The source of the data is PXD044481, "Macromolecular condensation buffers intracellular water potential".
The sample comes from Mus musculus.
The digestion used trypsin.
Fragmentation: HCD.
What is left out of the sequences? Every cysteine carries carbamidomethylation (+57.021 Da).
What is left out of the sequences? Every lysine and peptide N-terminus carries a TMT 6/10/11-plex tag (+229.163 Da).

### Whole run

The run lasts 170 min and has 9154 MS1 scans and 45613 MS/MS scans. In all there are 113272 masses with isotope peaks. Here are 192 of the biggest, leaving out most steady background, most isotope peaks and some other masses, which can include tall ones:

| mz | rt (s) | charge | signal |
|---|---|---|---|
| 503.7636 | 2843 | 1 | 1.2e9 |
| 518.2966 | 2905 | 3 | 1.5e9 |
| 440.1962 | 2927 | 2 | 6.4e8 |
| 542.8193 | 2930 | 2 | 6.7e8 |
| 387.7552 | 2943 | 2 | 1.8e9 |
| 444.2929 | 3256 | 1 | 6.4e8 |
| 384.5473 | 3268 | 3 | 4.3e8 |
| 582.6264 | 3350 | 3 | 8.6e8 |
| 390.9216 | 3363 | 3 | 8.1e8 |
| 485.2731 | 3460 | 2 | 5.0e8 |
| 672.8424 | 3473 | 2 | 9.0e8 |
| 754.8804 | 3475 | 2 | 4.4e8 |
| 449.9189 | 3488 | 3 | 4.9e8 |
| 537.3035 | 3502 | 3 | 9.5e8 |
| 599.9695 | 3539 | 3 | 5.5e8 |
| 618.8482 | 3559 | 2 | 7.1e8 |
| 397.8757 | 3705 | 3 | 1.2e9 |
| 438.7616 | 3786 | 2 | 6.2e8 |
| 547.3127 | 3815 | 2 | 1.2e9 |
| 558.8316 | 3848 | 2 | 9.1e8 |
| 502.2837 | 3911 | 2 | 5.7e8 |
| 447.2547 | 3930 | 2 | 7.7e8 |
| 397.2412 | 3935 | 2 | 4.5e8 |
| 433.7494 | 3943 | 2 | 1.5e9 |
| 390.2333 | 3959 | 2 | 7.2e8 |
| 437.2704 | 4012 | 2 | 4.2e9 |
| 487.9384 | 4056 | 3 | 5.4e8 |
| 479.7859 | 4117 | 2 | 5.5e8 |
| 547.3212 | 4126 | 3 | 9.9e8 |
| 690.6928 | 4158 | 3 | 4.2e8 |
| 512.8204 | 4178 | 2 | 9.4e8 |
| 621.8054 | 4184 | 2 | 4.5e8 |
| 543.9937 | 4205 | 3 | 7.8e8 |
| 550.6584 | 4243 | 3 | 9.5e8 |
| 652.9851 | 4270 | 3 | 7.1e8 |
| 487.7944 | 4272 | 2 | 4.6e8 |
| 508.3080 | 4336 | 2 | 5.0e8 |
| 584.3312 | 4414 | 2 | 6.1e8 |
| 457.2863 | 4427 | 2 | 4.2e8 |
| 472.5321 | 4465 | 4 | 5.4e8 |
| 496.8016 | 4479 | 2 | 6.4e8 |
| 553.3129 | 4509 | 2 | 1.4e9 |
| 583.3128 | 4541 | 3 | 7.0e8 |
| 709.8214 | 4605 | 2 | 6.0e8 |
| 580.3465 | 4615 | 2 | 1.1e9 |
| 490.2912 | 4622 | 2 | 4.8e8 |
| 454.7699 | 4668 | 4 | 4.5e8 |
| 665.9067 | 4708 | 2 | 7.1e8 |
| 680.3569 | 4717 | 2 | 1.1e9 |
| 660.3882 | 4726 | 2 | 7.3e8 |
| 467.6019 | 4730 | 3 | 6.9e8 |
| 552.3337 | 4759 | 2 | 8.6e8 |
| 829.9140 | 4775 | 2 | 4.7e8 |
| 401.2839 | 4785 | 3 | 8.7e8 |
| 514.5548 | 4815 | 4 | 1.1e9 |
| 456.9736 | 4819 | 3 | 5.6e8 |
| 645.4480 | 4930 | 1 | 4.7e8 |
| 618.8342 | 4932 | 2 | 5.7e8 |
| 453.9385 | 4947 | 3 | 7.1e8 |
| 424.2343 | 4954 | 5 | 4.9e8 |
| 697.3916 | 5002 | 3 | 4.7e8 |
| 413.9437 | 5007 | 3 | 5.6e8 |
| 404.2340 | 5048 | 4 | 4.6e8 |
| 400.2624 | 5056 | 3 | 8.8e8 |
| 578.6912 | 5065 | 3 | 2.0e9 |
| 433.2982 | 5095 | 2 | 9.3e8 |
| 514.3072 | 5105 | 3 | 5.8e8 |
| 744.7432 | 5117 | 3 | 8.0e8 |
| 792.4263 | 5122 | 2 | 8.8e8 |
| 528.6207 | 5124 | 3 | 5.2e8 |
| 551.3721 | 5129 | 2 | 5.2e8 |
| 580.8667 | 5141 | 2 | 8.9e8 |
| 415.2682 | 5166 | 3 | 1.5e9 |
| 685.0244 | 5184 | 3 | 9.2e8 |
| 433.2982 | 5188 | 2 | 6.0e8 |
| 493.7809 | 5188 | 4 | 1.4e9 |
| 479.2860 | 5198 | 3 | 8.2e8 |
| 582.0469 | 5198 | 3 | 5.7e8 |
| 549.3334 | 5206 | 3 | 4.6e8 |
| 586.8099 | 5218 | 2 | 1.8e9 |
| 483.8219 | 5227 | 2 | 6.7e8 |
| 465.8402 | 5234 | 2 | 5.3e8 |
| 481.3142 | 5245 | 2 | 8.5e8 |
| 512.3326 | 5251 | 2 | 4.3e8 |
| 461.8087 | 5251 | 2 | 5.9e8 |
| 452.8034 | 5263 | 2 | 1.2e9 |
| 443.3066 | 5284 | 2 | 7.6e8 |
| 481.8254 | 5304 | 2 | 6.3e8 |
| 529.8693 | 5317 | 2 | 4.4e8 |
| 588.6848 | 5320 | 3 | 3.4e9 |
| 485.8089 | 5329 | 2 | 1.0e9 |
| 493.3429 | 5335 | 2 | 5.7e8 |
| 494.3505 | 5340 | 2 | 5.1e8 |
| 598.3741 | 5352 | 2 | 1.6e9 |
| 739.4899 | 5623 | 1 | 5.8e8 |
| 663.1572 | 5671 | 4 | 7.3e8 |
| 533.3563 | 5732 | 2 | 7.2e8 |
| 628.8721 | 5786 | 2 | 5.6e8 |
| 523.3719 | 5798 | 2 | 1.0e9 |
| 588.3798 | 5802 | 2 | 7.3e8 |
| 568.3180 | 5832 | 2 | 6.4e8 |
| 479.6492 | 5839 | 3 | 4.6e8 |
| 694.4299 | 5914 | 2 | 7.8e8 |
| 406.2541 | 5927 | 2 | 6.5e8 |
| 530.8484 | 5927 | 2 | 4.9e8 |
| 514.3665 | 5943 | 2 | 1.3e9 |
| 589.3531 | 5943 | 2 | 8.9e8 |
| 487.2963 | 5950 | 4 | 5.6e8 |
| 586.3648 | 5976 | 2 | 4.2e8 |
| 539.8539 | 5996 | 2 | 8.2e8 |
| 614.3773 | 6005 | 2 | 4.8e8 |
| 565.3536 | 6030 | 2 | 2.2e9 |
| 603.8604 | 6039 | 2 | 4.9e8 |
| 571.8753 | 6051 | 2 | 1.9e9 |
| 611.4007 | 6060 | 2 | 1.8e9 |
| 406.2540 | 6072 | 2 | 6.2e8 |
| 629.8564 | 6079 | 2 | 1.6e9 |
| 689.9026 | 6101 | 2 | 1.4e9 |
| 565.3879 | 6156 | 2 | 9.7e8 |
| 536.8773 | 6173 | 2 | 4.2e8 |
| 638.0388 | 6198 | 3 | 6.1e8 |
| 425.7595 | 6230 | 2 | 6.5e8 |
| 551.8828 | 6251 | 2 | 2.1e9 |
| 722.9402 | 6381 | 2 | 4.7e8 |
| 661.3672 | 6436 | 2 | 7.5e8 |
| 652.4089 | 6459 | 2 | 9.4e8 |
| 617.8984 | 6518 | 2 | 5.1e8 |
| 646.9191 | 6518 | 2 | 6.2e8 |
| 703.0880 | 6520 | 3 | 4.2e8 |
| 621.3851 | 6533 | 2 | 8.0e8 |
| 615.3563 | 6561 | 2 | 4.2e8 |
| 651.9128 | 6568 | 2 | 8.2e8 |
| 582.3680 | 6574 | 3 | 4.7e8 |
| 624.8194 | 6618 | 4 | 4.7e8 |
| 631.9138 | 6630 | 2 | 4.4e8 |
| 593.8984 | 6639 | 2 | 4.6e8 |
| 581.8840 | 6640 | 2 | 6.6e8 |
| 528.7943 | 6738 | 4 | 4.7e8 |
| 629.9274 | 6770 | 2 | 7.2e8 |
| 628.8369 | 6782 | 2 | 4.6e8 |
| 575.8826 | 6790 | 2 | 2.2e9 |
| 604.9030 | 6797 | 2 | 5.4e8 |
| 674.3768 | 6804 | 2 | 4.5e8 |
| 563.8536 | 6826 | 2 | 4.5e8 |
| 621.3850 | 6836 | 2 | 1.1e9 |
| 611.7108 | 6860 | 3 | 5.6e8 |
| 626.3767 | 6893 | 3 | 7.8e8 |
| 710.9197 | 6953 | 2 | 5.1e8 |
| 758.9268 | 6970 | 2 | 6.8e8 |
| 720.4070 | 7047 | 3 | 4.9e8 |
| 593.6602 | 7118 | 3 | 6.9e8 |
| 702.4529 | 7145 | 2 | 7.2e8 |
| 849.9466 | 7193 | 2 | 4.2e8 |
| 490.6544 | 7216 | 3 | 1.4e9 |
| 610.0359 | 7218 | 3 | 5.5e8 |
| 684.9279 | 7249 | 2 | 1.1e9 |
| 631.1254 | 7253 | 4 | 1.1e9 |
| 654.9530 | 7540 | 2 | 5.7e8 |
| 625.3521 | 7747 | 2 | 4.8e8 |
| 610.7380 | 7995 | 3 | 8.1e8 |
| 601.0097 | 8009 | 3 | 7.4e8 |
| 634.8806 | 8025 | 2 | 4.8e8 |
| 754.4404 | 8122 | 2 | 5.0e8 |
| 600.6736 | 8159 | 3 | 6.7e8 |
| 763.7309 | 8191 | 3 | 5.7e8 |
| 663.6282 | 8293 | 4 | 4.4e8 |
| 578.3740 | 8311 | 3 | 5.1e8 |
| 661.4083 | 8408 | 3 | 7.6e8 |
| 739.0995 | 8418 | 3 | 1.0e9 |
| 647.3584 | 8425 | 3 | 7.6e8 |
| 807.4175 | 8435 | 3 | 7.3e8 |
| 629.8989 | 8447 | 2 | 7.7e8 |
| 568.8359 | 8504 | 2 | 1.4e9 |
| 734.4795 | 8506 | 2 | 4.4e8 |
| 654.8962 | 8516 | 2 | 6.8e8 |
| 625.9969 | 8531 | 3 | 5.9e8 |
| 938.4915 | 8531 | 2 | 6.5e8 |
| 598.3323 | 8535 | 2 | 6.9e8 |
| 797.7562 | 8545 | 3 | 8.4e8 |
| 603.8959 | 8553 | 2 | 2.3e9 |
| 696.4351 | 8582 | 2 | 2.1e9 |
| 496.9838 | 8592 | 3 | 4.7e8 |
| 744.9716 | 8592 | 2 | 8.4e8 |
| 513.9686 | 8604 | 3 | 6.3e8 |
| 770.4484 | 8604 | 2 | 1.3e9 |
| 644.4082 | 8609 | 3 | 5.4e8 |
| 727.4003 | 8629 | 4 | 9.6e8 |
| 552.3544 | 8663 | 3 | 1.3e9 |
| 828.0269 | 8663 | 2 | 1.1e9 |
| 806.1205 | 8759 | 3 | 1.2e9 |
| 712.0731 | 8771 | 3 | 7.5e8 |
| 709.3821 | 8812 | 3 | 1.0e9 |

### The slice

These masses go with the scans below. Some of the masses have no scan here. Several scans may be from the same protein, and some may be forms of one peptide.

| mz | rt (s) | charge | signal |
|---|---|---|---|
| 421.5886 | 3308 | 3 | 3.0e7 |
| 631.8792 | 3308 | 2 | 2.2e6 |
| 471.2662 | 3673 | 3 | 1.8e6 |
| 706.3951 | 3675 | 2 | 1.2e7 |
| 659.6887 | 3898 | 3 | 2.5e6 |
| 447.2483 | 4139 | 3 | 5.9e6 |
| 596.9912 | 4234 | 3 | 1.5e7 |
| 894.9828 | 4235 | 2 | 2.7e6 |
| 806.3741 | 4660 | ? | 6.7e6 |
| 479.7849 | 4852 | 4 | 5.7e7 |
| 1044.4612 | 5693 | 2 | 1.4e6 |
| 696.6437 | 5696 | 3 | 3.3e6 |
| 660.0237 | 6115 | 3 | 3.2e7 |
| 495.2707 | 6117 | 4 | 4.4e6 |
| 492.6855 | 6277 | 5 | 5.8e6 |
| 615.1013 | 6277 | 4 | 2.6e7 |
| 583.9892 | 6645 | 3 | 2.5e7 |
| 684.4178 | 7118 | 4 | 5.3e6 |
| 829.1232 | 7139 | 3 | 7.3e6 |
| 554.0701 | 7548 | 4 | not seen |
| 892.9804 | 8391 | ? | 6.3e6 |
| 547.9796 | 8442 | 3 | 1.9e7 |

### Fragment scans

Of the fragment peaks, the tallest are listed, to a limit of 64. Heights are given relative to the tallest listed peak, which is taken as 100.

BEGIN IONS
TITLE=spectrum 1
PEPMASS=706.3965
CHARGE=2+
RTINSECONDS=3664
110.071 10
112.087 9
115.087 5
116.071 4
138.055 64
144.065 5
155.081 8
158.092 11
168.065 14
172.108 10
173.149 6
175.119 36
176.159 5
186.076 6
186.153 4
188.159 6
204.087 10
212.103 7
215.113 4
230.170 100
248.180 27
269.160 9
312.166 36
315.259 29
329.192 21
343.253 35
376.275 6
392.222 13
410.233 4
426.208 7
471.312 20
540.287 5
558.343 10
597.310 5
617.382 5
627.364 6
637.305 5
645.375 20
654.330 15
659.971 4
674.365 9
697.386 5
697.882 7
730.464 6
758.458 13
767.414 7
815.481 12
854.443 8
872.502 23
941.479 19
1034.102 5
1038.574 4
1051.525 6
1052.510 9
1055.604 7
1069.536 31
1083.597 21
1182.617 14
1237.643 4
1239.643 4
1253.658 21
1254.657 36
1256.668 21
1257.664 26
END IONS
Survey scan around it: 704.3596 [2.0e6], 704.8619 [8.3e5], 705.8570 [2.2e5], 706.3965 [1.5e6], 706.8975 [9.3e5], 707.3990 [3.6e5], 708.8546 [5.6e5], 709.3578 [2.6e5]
Matched peaks: 175.119 y1 +R, 329.192 y3 +PG, 540.287 y5 +PN, 597.310 y6 +G, 654.330 y7 +G, 767.414 y8 +I, 854.443 y9 +S, 941.479 y10 +S, 1069.536 y11 +Q, 343.253 b1 +I, 471.312 b2 +Q, 558.343 b3 +S, 645.375 b4 +S, 758.458 b5 +I, 815.481 b6 +G, 872.502 b7 +G, 1083.597 b9 +PN, 158.092 y1-NH3, 215.113 y2-NH3, 312.166 y3-NH3, 426.208 y4-NH3, 637.305 y7-NH3, 1051.525 y11-H2O, 1052.510 y11-NH3, 627.364 b4-H2O, 315.259 a1, 617.382 a4, 730.464 a5, 1055.604 a9, 697.386 p-H2O²⁺, 697.882 p-NH3²⁺, 155.081 internal-GP, 212.103 internal-PN, 112.087 imm(R-NH3), 230.170 cleaved tag
Ranked matches:
#1 IQSSIGGPNPGR (99%)

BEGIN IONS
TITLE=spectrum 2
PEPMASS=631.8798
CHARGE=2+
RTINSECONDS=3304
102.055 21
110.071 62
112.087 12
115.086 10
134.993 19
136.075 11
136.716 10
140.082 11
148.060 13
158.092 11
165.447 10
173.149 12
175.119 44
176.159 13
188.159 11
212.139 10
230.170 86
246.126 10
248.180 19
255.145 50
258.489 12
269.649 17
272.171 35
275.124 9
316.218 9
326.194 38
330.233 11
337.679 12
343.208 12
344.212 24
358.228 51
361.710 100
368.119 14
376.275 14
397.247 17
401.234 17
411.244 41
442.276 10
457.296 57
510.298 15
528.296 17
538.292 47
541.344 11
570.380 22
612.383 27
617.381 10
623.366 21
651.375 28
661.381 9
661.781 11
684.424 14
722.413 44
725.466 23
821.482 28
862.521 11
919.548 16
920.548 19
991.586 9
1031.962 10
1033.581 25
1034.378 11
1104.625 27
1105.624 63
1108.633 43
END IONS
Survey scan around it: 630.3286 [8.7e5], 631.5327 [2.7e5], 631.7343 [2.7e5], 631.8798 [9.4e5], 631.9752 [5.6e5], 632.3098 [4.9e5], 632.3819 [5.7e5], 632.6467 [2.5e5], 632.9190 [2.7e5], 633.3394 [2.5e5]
Matched peaks: 175.119 y1 +R, 272.171 y2 +P, 343.208 y3 +A, 442.276 y4 +V, 541.344 y5 +V, 612.383 y6 +A, 725.466 y7 +L, 862.521 y8 +H, 919.548 y9 +G, 344.212 b1 +N, 401.234 b2 +G, 538.292 b3 +H, 651.375 b4 +L, 722.413 b5 +A, 361.710 b5²⁺, 821.482 b6 +V, 411.244 b6²⁺, 920.548 b7 +V, 991.586 b8 +A, 158.092 y1-NH3, 255.145 y2-NH3, 316.218 a1, 510.298 a3, 623.366 p-NH3²⁺, 110.071 imm(H), 112.087 imm(R-NH3), 230.170 cleaved tag
Ranked matches:
#1 NGHLAVVAPR (99%)

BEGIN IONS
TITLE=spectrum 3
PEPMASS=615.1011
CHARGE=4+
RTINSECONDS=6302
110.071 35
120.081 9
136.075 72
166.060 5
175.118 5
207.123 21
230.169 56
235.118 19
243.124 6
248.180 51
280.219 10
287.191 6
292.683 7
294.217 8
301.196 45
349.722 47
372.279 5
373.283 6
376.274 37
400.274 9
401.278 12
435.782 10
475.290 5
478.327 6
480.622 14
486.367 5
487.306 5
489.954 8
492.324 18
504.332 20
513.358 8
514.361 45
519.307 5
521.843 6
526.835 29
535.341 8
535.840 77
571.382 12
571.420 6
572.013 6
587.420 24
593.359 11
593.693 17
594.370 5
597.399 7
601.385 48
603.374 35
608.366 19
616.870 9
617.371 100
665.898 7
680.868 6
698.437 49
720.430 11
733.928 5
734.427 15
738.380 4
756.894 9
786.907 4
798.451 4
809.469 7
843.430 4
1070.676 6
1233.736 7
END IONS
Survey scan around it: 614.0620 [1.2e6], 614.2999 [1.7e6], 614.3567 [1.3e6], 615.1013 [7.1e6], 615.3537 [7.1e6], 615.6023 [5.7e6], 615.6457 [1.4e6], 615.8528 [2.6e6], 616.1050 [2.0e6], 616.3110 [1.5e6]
Matched peaks: 376.274 y1 +K, 504.332 y2 +Q, 601.385 y3 +P, 301.196 y3²⁺, 698.437 y4 +P, 349.722 y4²⁺, 587.420 b1 +K, 294.217 b1²⁺, 435.782 b3²⁺ +PW, 492.324 b4²⁺ +L, 1070.676 b5 +S, 535.840 b5²⁺, 1233.736 b6 +Y, 617.371 b6²⁺, 665.898 b7²⁺ +P, 734.427 b8²⁺ +H, 489.954 b8³⁺, 487.306 y2-NH3, 292.683 y3-NH3²⁺, 809.469 y5-H2O, 526.835 b5-H2O²⁺, 608.366 b6-H2O²⁺, 207.123 internal-PH-CO, 235.118 internal-PH, 110.071 imm(H), 136.075 imm(Y), 230.169 cleaved tag
Ranked matches:
#1 KPWLSYPHYEPPQK (99%)

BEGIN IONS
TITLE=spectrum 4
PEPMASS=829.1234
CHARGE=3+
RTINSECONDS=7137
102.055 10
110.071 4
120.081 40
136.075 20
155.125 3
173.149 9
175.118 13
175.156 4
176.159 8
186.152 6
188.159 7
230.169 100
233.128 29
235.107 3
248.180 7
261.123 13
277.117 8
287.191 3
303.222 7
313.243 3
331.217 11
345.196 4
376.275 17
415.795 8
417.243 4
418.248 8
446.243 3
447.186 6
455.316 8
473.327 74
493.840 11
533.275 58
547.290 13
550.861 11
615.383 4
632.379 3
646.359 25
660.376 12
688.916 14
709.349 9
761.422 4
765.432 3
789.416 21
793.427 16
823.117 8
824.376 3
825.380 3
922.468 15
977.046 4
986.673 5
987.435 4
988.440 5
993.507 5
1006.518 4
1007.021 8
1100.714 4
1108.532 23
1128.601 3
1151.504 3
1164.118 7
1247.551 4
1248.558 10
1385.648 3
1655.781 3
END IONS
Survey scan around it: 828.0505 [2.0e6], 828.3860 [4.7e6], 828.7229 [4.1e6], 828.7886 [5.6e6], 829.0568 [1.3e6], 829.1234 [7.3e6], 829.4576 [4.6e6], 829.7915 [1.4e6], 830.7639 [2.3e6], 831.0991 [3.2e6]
Matched peaks: 376.275 y1 +K, 473.327 y2 +P, 415.795 y3²⁺ +K, 986.673 y5 +GV, 493.840 y5²⁺, 1100.714 y6 +N, 550.861 y6²⁺, 615.383 y7²⁺ +E, 688.916 y8²⁺ +F, 331.217 b1 +T, 418.248 b2 +S, 533.275 b3 +D, 646.359 b4 +I, 793.427 b5 +F, 922.468 b6 +E, 993.507 b7 +A, 1108.532 b8 +D, 1006.518 b14²⁺, 455.316 y2-H2O, 303.222 a1, 765.432 a5, 823.117 p-NH3³⁺, 277.117 internal-FE, 102.055 imm(E), 120.081 imm(F), 230.169 cleaved tag, 1007.021 b14²⁺ M+1
Ranked matches:
#1 TSDIFEADFENGVKPK via the M+1 peak (99%)

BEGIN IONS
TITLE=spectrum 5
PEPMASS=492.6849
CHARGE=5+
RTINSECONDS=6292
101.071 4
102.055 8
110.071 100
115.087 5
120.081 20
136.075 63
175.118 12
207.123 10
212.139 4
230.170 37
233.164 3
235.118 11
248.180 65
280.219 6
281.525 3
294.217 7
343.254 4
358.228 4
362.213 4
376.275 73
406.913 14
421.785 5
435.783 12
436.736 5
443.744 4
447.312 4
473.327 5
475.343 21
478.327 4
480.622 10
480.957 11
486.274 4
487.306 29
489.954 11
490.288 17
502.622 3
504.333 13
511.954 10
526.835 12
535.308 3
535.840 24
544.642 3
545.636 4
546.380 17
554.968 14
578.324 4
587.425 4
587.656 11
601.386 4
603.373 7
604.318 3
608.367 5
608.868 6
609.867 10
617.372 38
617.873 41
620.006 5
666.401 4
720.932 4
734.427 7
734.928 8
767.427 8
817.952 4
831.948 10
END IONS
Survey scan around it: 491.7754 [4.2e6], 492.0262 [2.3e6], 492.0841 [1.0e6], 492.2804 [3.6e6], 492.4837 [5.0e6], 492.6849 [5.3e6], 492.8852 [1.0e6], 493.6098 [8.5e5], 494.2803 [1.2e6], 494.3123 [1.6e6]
Matched peaks: 376.275 y1 +K, 504.333 y2 +Q, 601.386 y3 +P, 587.425 b1 +K, 294.217 b1²⁺, 435.783 b3²⁺ +PW, 535.840 b5²⁺ +LS, 617.372 b6²⁺ +Y, 734.427 b8²⁺ +PH, 489.954 b8³⁺, 487.306 y2-NH3, 604.318 y8-NH3²⁺, 526.835 b5-H2O²⁺, 608.367 b6-H2O²⁺, 207.123 internal-PH-CO, 235.118 internal-PH, 101.071 imm(Q), 102.055 imm(E), 110.071 imm(H), 136.075 imm(Y), 230.170 cleaved tag, 490.288 b8³⁺ M+1, 608.868 b6-H2O²⁺ M+1, 617.873 b6²⁺ M+1, 734.928 b8²⁺ M+1
Ranked matches:
#1 KPWLSYPHYEPPQK via the M+2 peak (99%)

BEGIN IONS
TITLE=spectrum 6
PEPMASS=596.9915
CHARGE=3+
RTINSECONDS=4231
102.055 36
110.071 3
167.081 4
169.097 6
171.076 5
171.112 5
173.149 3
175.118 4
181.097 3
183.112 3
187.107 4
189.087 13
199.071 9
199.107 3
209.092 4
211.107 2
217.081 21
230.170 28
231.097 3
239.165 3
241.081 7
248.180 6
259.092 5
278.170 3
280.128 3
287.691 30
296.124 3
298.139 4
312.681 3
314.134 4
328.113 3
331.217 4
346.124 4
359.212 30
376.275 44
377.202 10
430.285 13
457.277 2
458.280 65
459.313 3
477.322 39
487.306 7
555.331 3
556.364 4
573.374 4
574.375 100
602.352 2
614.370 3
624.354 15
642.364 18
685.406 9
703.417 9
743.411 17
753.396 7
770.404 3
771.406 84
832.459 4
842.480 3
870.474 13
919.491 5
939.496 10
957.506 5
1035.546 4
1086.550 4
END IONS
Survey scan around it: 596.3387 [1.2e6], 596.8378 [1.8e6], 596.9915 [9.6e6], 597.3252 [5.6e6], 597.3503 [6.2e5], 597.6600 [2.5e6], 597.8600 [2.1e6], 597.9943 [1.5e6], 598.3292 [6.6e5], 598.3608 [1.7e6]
Matched peaks: 376.275 y1 +K, 477.322 y2 +T, 239.165 y2²⁺, 574.375 y3 +P, 287.691 y3²⁺, 703.417 y4 +E, 832.459 y5 +E, 919.491 y6 +S, 359.212 b1 +E, 458.280 b2 +V, 555.331 b3 +P, 642.364 b4 +S, 771.406 b5 +E, 870.474 b6 +V, 957.506 b7 +S, 1086.550 b8 +E, 459.313 y2-H2O, 556.364 y3-H2O, 685.406 y4-H2O, 624.354 b4-H2O, 753.396 b5-H2O, 939.496 b7-H2O, 331.217 a1, 430.285 a2, 614.370 a4, 743.411 a5, 842.480 a6, 169.097 internal-VS-H2O, 171.112 internal-PT-CO, 181.097 internal-PT-H2O, 187.107 internal-VS, 189.087 internal-SE-CO, 199.071 internal-SE-H2O, 199.107 internal-PT, 217.081 internal-SE, 231.097 internal-EE-CO, 241.081 internal-EE-H2O, 259.092 internal-EE, 296.124 internal-PSE-H2O, 314.134 internal-PSE, 328.113 internal-SEE-H2O, 346.124 internal-SEE, 102.055 imm(E), 230.170 cleaved tag
Ranked matches:
#1 EVPSEVSEEPTK (99%)

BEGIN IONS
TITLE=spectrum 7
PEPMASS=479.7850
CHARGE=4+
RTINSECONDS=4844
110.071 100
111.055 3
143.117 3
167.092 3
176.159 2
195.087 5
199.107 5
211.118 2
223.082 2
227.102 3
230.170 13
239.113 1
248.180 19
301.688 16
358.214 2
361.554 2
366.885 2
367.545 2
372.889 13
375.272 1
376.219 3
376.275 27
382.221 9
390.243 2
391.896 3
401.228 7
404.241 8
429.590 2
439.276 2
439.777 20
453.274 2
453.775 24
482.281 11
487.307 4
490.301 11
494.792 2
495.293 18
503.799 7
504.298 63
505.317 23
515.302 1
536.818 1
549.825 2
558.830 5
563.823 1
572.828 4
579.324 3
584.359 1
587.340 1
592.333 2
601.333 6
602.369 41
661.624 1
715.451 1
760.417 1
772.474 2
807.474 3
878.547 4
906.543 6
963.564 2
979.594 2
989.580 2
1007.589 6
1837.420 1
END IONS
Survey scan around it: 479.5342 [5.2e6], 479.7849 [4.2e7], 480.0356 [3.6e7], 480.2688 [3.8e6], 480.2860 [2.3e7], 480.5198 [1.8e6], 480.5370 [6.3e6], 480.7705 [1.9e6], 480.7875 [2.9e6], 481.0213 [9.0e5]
Matched peaks: no ion series assigned
Ranked matches: none found

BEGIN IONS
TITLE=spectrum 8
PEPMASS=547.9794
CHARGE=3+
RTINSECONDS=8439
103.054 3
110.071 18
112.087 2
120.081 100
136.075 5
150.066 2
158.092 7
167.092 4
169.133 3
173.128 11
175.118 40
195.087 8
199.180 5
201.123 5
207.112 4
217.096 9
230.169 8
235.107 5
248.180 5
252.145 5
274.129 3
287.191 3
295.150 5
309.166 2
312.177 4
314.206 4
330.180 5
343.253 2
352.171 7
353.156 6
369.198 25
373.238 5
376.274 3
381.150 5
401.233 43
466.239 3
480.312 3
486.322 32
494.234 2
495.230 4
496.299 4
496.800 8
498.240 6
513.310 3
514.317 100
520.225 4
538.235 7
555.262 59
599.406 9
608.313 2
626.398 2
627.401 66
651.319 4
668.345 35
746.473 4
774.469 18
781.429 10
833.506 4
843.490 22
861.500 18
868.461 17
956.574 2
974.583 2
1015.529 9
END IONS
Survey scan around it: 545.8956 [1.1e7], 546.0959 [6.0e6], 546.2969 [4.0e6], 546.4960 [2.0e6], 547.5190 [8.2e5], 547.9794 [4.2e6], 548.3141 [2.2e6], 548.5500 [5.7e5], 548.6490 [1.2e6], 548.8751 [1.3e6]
Matched peaks: 175.118 y1 +R, 312.177 y2 +H, 369.198 y3 +G, 498.240 y4 +E, 555.262 y5 +G, 668.345 y6 +I, 781.429 y7 +L, 868.461 y8 +S, 1015.529 y9 +F, 287.191 b1 +G, 401.233 b2 +N, 514.317 b3 +L, 627.401 b4 +L, 774.469 b5 +F, 861.500 b6 +S, 974.583 b7 +L, 158.092 y1-NH3, 295.150 y2-NH3, 352.171 y3-NH3, 538.235 y5-NH3, 651.319 y6-NH3, 843.490 b6-H2O, 956.574 b7-H2O, 373.238 a2, 486.322 a3, 599.406 a4, 746.473 a5, 833.506 a6, 167.092 internal-GH-CO, 173.128 internal-SL-CO, 195.087 internal-GH, 201.123 internal-SL, 207.112 internal-FS-CO, 217.096 internal-FS-H2O, 235.107 internal-FS, 314.206 internal-SLI, 381.150 internal-GEGH, 110.071 imm(H), 112.087 imm(R-NH3), 120.081 imm(F), 230.169 cleaved tag
Ranked matches:
#1 GNLLFSLIGEGHR (99%)

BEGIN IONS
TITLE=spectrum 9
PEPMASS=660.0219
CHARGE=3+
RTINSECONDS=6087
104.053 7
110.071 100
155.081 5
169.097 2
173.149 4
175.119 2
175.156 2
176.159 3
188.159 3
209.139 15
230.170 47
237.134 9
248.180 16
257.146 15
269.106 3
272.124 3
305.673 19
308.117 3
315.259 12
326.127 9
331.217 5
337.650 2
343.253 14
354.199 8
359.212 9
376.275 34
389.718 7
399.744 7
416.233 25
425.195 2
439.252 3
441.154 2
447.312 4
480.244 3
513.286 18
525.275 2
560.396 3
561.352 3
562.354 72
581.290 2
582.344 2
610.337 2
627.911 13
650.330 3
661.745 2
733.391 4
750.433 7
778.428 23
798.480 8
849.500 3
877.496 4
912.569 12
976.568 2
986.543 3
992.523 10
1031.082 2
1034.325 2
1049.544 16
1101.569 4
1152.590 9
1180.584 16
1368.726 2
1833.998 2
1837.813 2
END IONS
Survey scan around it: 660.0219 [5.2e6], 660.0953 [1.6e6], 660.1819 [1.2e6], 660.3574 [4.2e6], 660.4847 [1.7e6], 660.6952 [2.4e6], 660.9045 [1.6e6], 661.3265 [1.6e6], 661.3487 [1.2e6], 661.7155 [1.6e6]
Matched peaks: 376.275 y1 +K, 562.354 y2 +W, 331.217 y3²⁺ +V, 798.480 y4 +H, 399.744 y4²⁺, 986.543 y6 +GM, 1101.569 y7 +D, 1368.726 y10 +PAV, 733.391 y11²⁺ +P, 359.212 b1 +E, 416.233 b2 +G, 513.286 b3 +P, 610.337 b4 +P, 778.428 b6 +PA, 877.496 b7 +V, 992.523 b8 +D, 1049.544 b9 +G, 1180.584 b10 +M, 582.344 a4, 750.433 a6, 849.500 a7, 1152.590 a10, 155.081 internal-GP, 169.097 internal-PA, 209.139 internal-HV-CO, 237.134 internal-HV, 269.106 internal-MH, 272.124 internal-VDG, 326.127 internal-GMH, 425.195 internal-GMHV, 441.154 internal-DGMH, 480.244 internal-PPAVD, 104.053 imm(M), 110.071 imm(H), 230.170 cleaved tag
Ranked matches:
#1 EGPPPAVDGMHVWK (99%)

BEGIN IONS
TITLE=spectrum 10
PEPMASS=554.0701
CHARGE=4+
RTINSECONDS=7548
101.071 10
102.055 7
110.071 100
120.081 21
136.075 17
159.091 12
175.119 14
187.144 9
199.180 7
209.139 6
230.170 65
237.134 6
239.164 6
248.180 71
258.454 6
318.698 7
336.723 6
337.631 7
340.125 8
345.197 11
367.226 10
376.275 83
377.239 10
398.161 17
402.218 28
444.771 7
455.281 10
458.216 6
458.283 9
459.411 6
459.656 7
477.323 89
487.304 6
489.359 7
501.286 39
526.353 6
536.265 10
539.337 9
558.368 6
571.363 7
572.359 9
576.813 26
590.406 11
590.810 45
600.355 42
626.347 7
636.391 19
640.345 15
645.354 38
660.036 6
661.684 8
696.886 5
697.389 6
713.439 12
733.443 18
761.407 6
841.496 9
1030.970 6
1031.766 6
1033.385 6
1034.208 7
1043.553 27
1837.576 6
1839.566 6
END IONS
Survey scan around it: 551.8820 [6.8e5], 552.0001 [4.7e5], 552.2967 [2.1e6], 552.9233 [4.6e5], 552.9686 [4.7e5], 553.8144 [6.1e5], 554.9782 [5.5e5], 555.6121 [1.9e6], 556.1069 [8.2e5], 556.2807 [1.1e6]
Matched peaks: 376.275 y1 +K, 477.323 y2 +T, 239.164 y2²⁺, 590.406 y3 +L, 402.218 b2 +GD, 501.286 b3 +V, 600.355 b4 +V, 713.439 b5 +L, 841.496 b6 +Q, 1043.553 b8 +SD, 590.810 b9²⁺ +H, 640.345 b10²⁺ +V, 696.886 b11²⁺ +I, 761.407 b12²⁺ +E, 572.359 a4, 209.139 internal-HV-CO, 237.134 internal-HV, 340.125 internal-SDH, 101.071 imm(Q), 102.055 imm(E), 110.071 imm(H), 230.170 cleaved tag, 697.389 b11²⁺ M+1
Ranked matches:
#1 GDVVLQSDHVIETLTK via the M+1 peak (99%)

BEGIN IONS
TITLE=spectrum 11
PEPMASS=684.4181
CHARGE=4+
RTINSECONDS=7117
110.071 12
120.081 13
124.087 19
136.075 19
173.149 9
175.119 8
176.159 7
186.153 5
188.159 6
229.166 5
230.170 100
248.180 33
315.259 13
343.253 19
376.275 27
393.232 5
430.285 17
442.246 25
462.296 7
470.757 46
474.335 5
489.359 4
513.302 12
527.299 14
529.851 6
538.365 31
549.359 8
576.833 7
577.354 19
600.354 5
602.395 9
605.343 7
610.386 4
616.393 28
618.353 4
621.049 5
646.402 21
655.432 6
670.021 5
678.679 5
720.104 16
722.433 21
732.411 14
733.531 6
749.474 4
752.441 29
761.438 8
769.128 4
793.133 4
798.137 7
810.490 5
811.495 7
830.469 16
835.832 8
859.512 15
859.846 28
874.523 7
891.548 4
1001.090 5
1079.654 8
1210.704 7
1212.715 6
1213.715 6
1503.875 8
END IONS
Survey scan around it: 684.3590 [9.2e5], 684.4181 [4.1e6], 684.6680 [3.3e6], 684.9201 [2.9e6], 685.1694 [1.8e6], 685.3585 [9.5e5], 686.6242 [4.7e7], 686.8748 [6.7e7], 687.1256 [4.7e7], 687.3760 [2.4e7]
Matched peaks: 376.275 y1 +K, 733.531 y2 +K, 474.335 y4²⁺ +TL, 538.365 y5²⁺ +Q, 646.402 y7²⁺ +TD, 1503.875 y9 +PD, 752.441 y9²⁺, 621.049 y10³⁺ +K, 1079.654 y13²⁺ +PSI, 720.104 y13³⁺, 769.128 y14³⁺ +F, 798.137 y15³⁺ +S, 343.253 b1 +L, 430.285 b2 +S, 577.354 b3 +F, 761.438 b5 +PS, 874.523 b6 +I, 616.393 b7²⁺ +K, 722.433 b9²⁺ +PD, 830.469 b11²⁺ +TD, 529.851 y5-NH3²⁺, 315.259 a1, 549.359 a3, 655.432 internal-PSIK, 120.081 imm(F), 230.170 cleaved tag
Ranked matches:
#1 LSFPSIKPDTDQTLKK (99%)

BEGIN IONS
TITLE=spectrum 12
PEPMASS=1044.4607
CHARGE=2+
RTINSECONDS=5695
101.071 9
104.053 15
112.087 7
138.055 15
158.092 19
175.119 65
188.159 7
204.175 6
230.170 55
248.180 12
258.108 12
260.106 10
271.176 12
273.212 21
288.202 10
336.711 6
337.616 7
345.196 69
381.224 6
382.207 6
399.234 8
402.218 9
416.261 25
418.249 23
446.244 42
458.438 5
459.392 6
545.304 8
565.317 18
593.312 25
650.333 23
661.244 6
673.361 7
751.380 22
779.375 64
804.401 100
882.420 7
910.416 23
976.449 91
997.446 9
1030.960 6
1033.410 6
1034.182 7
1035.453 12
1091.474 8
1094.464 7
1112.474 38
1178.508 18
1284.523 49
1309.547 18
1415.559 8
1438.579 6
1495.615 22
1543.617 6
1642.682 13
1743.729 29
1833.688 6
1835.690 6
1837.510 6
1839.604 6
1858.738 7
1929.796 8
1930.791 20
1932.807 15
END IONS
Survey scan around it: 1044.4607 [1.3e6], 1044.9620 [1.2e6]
Matched peaks: 175.119 y1 +R, 288.202 y2 +L, 416.261 y3 +Q, 545.304 y4 +E, 673.361 y5 +Q, 804.401 y6 +M, 976.449 y8 +GD, 1091.474 y9 +D, 1178.508 y10 +S, 1309.547 y11 +M, 1438.579 y12 +E, 1495.615 y13 +G, 1642.682 y14 +F, 1743.729 y15 +T, 345.196 b1 +D, 446.244 b2 +T, 593.312 b3 +F, 650.333 b4 +G, 779.375 b5 +E, 910.416 b6 +M, 997.446 b7 +S, 1112.474 b8 +D, 1284.523 b10 +GD, 1415.559 b11 +M, 1543.617 b12 +Q, 158.092 y1-NH3, 271.176 y2-NH3, 399.234 y3-NH3, 1094.464 b8-H2O, 418.249 a2, 565.317 a3, 751.380 a5, 882.420 a6, 1035.453 p-H2O²⁺, 258.108 internal-QE, 260.106 internal-MQ, 101.071 imm(Q), 104.053 imm(M), 112.087 imm(R-NH3), 230.170 cleaved tag
Ranked matches:
#1 DTFGEMSDGDMQEQLR (99%)

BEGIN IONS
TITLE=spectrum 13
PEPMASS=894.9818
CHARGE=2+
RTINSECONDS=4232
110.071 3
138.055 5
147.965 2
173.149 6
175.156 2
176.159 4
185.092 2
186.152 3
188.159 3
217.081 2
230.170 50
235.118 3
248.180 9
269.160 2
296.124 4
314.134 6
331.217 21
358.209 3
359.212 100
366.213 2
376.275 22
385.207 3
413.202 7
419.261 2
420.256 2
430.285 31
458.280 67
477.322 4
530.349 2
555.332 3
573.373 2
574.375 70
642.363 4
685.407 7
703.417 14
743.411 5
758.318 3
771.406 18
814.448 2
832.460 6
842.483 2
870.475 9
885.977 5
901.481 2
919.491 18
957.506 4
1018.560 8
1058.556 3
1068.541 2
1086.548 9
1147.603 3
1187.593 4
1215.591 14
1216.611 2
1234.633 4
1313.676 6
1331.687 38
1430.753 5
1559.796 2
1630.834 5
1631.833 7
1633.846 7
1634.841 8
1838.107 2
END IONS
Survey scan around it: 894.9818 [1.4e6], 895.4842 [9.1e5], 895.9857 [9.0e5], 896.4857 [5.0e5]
Same neutral mass as scan 6, at another charge and at about the same time. Shared peaks include that scan's b7, b8, y1, y2, y3, y4, y5 and y6.
Matched peaks: 376.275 y1 +K, 477.322 y2 +T, 574.375 y3 +P, 703.417 y4 +E, 832.460 y5 +E, 919.491 y6 +S, 1018.560 y7 +V, 1147.603 y8 +E, 1234.633 y9 +S, 1331.687 y10 +P, 1430.753 y11 +V, 359.212 b1 +E, 458.280 b2 +V, 555.332 b3 +P, 642.363 b4 +S, 771.406 b5 +E, 870.475 b6 +V, 957.506 b7 +S, 1086.548 b8 +E, 1215.591 b9 +E, 685.407 y4-H2O, 814.448 y5-H2O, 901.481 y6-H2O, 1313.676 y10-H2O, 1068.541 b8-H2O, 331.217 a1, 430.285 a2, 743.411 a5, 842.483 a6, 1058.556 a8, 1187.593 a9, 885.977 p-H2O²⁺, 185.092 internal-PS, 217.081 internal-SE, 296.124 internal-PSE-H2O, 314.134 internal-PSE, 413.202 internal-VPSE, 230.170 cleaved tag
Ranked matches:
#1 EVPSEVSEEPTK (99%)

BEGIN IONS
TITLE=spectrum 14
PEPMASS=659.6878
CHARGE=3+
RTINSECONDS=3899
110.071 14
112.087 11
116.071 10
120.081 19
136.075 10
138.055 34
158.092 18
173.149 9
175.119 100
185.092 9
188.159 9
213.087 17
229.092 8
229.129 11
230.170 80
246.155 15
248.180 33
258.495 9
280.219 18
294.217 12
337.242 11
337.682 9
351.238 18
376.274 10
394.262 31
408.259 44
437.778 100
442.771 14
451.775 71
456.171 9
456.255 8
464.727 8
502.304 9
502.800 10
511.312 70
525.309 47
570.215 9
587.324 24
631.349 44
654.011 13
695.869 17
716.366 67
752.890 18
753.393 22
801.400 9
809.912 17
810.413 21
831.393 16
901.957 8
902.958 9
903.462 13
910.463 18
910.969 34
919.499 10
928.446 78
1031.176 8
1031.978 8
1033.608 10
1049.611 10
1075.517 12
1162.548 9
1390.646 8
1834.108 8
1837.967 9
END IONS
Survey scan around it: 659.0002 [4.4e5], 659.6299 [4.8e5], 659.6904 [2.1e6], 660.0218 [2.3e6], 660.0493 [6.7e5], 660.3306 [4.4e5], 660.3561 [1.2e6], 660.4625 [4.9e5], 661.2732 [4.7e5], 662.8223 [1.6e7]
Matched peaks: 175.119 y1 +R, 246.155 y2 +A, 587.324 y5 +NNI, 716.366 y6 +E, 831.393 y7 +D, 928.446 y8 +P, 464.727 y8²⁺, 1075.517 y9 +F, 1162.548 y10 +S, 294.217 b1²⁺ +K, 351.238 b2²⁺ +N, 408.259 b3²⁺ +N, 451.775 b4²⁺ +S, 1049.611 b5 +F, 525.309 b5²⁺, 631.349 b7²⁺ +PD, 695.869 b8²⁺ +E, 752.890 b9²⁺ +N, 809.912 b10²⁺ +N, 158.092 y1-NH3, 229.129 y2-NH3, 456.255 y4-NH3, 442.771 b4-H2O²⁺, 801.400 b10-NH3²⁺, 654.011 p-NH3³⁺, 185.092 internal-PD-CO, 213.087 internal-PD, 229.092 internal-NN, 456.171 internal-PDEN, 570.215 internal-PDENN, 112.087 imm(R-NH3), 120.081 imm(F), 230.170 cleaved tag, 753.393 b9²⁺ M+1, 810.413 b10²⁺ M+1
Ranked matches:
#1 KNNSFPDENNIAR (99%)

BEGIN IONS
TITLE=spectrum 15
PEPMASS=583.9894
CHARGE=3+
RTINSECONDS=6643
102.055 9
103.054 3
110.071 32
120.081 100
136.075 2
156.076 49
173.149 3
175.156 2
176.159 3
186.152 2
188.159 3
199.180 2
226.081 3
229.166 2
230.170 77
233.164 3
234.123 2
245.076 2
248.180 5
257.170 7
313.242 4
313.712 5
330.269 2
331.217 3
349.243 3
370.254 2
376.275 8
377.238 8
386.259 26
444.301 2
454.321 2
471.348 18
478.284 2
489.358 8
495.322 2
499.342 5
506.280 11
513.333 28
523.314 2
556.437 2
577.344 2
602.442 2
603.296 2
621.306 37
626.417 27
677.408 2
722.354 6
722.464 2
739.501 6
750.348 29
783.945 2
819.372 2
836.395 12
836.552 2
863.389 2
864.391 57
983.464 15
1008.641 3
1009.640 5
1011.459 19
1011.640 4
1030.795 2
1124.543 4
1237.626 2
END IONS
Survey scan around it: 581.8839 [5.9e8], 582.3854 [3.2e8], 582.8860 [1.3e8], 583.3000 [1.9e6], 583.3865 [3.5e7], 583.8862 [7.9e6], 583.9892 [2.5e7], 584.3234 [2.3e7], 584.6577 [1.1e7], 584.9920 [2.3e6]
Matched peaks: no ion series assigned
Ranked matches: unassigned

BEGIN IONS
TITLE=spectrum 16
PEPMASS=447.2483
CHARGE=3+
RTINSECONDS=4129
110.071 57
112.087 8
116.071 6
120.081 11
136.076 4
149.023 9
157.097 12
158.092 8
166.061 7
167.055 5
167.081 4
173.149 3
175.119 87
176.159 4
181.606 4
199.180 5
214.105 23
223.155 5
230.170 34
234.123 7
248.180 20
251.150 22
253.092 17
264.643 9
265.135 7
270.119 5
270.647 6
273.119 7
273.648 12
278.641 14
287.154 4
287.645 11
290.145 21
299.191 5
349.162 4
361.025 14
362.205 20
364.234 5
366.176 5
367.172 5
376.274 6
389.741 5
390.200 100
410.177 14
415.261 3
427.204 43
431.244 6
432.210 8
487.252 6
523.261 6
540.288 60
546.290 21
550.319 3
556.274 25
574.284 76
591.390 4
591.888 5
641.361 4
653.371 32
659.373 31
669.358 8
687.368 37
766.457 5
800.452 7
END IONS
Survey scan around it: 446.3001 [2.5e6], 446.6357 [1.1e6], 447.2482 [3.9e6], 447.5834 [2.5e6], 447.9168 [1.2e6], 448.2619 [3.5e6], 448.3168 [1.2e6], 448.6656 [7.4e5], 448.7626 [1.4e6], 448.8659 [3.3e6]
Matched peaks: 175.119 y1 +R, 290.145 y2 +D, 427.204 y3 +H, 214.105 y3²⁺, 540.288 y4 +L, 270.647 y4²⁺, 653.371 y5 +I, 766.457 y6 +I, 390.200 b1 +C, 487.252 b2 +P, 574.284 b3 +S, 687.368 b4 +I, 800.452 b5 +I, 158.092 y1-NH3, 273.119 y2-NH3, 410.177 y3-NH3, 523.261 y4-NH3, 556.274 b3-H2O, 669.358 b4-H2O, 362.205 a1, 546.290 a3, 659.373 a4, 223.155 internal-LH-CO, 251.150 internal-LH, 253.092 internal-HD, 364.234 internal-ILH, 366.176 internal-LHD, 110.071 imm(H), 112.087 imm(R-NH3), 230.170 cleaved tag
Ranked matches:
#1 CPSIILHDR (99%)

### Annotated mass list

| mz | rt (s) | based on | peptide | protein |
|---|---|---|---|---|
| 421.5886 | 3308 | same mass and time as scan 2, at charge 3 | NGHLAVVAPR | Myo1c |
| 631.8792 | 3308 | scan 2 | NGHLAVVAPR | Myo1c |
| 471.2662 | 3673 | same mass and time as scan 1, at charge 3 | IQSSIGGPNPGR | Nhlrc2 |
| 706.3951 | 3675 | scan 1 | IQSSIGGPNPGR | Nhlrc2 |
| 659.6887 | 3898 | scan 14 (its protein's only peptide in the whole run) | KNNSFPDENNIAR | Evi5 (rests on one peptide) |
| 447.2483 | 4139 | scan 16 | CPSIILHDR | Pcyox1 |
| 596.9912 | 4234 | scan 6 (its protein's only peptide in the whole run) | EVPSEVSEEPTK | Uri1 (rests on one peptide) |
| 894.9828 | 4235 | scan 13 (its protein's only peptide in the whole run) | EVPSEVSEEPTK | Uri1 (rests on one peptide) |
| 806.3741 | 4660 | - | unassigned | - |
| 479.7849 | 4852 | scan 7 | unassigned | - |
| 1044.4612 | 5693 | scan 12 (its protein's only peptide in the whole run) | DTFGEMSDGDMQEQLR | Mxra7 (rests on one peptide) |
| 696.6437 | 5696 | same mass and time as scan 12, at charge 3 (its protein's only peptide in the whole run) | DTFGEMSDGDMQEQLR | Mxra7 (rests on one peptide) |
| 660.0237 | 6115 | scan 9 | EGPPPAVDGMHVWK | Pcyox1 |
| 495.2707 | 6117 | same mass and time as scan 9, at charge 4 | EGPPPAVDGMHVWK | Pcyox1 |
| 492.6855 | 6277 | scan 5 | KPWLSYPHYEPPQK via the M+2 peak | Pcyox1 |
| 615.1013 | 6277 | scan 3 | KPWLSYPHYEPPQK | Pcyox1 |
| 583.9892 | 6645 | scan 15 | unassigned | - |
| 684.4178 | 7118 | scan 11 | LSFPSIKPDTDQTLKK | Dpf2 |
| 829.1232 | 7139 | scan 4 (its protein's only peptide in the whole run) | TSDIFEADFENGVKPK via the M+1 peak | Uri1 (rests on one peptide) |
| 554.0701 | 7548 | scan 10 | GDVVLQSDHVIETLTK via the M+1 peak | Myo1c |
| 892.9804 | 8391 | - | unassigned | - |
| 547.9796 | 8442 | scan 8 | GNLLFSLIGEGHR | Nhlrc2 |

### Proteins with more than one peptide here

- Scans 1 and 8: 2 peptides of NHL repeat-containing protein 2 (Nhlrc2, Q8BZW8). These scans cover residues 172-184 and 257-268 of its 725 residues.
- Scans 2 and 10: 2 peptides of Unconventional myosin-Ic (Myo1c, Q9WTI7). These scans cover residues 990-1005 and 1050-1059 of its 1063 residues.
- Scans 3, 5, 9 and 16: 3 peptides of Prenylcysteine oxidase 1 (Pcyox1, Q9CQF9). These scans cover residues 393-406 and 431-453 of its 505 residues.
- Scans 4, 6 and 13: 2 peptides of Unconventional prefoldin RPB5 interactor (Uri1, Q3TLD5). These scans cover residues 185-200 and 506-517 of its 531 residues.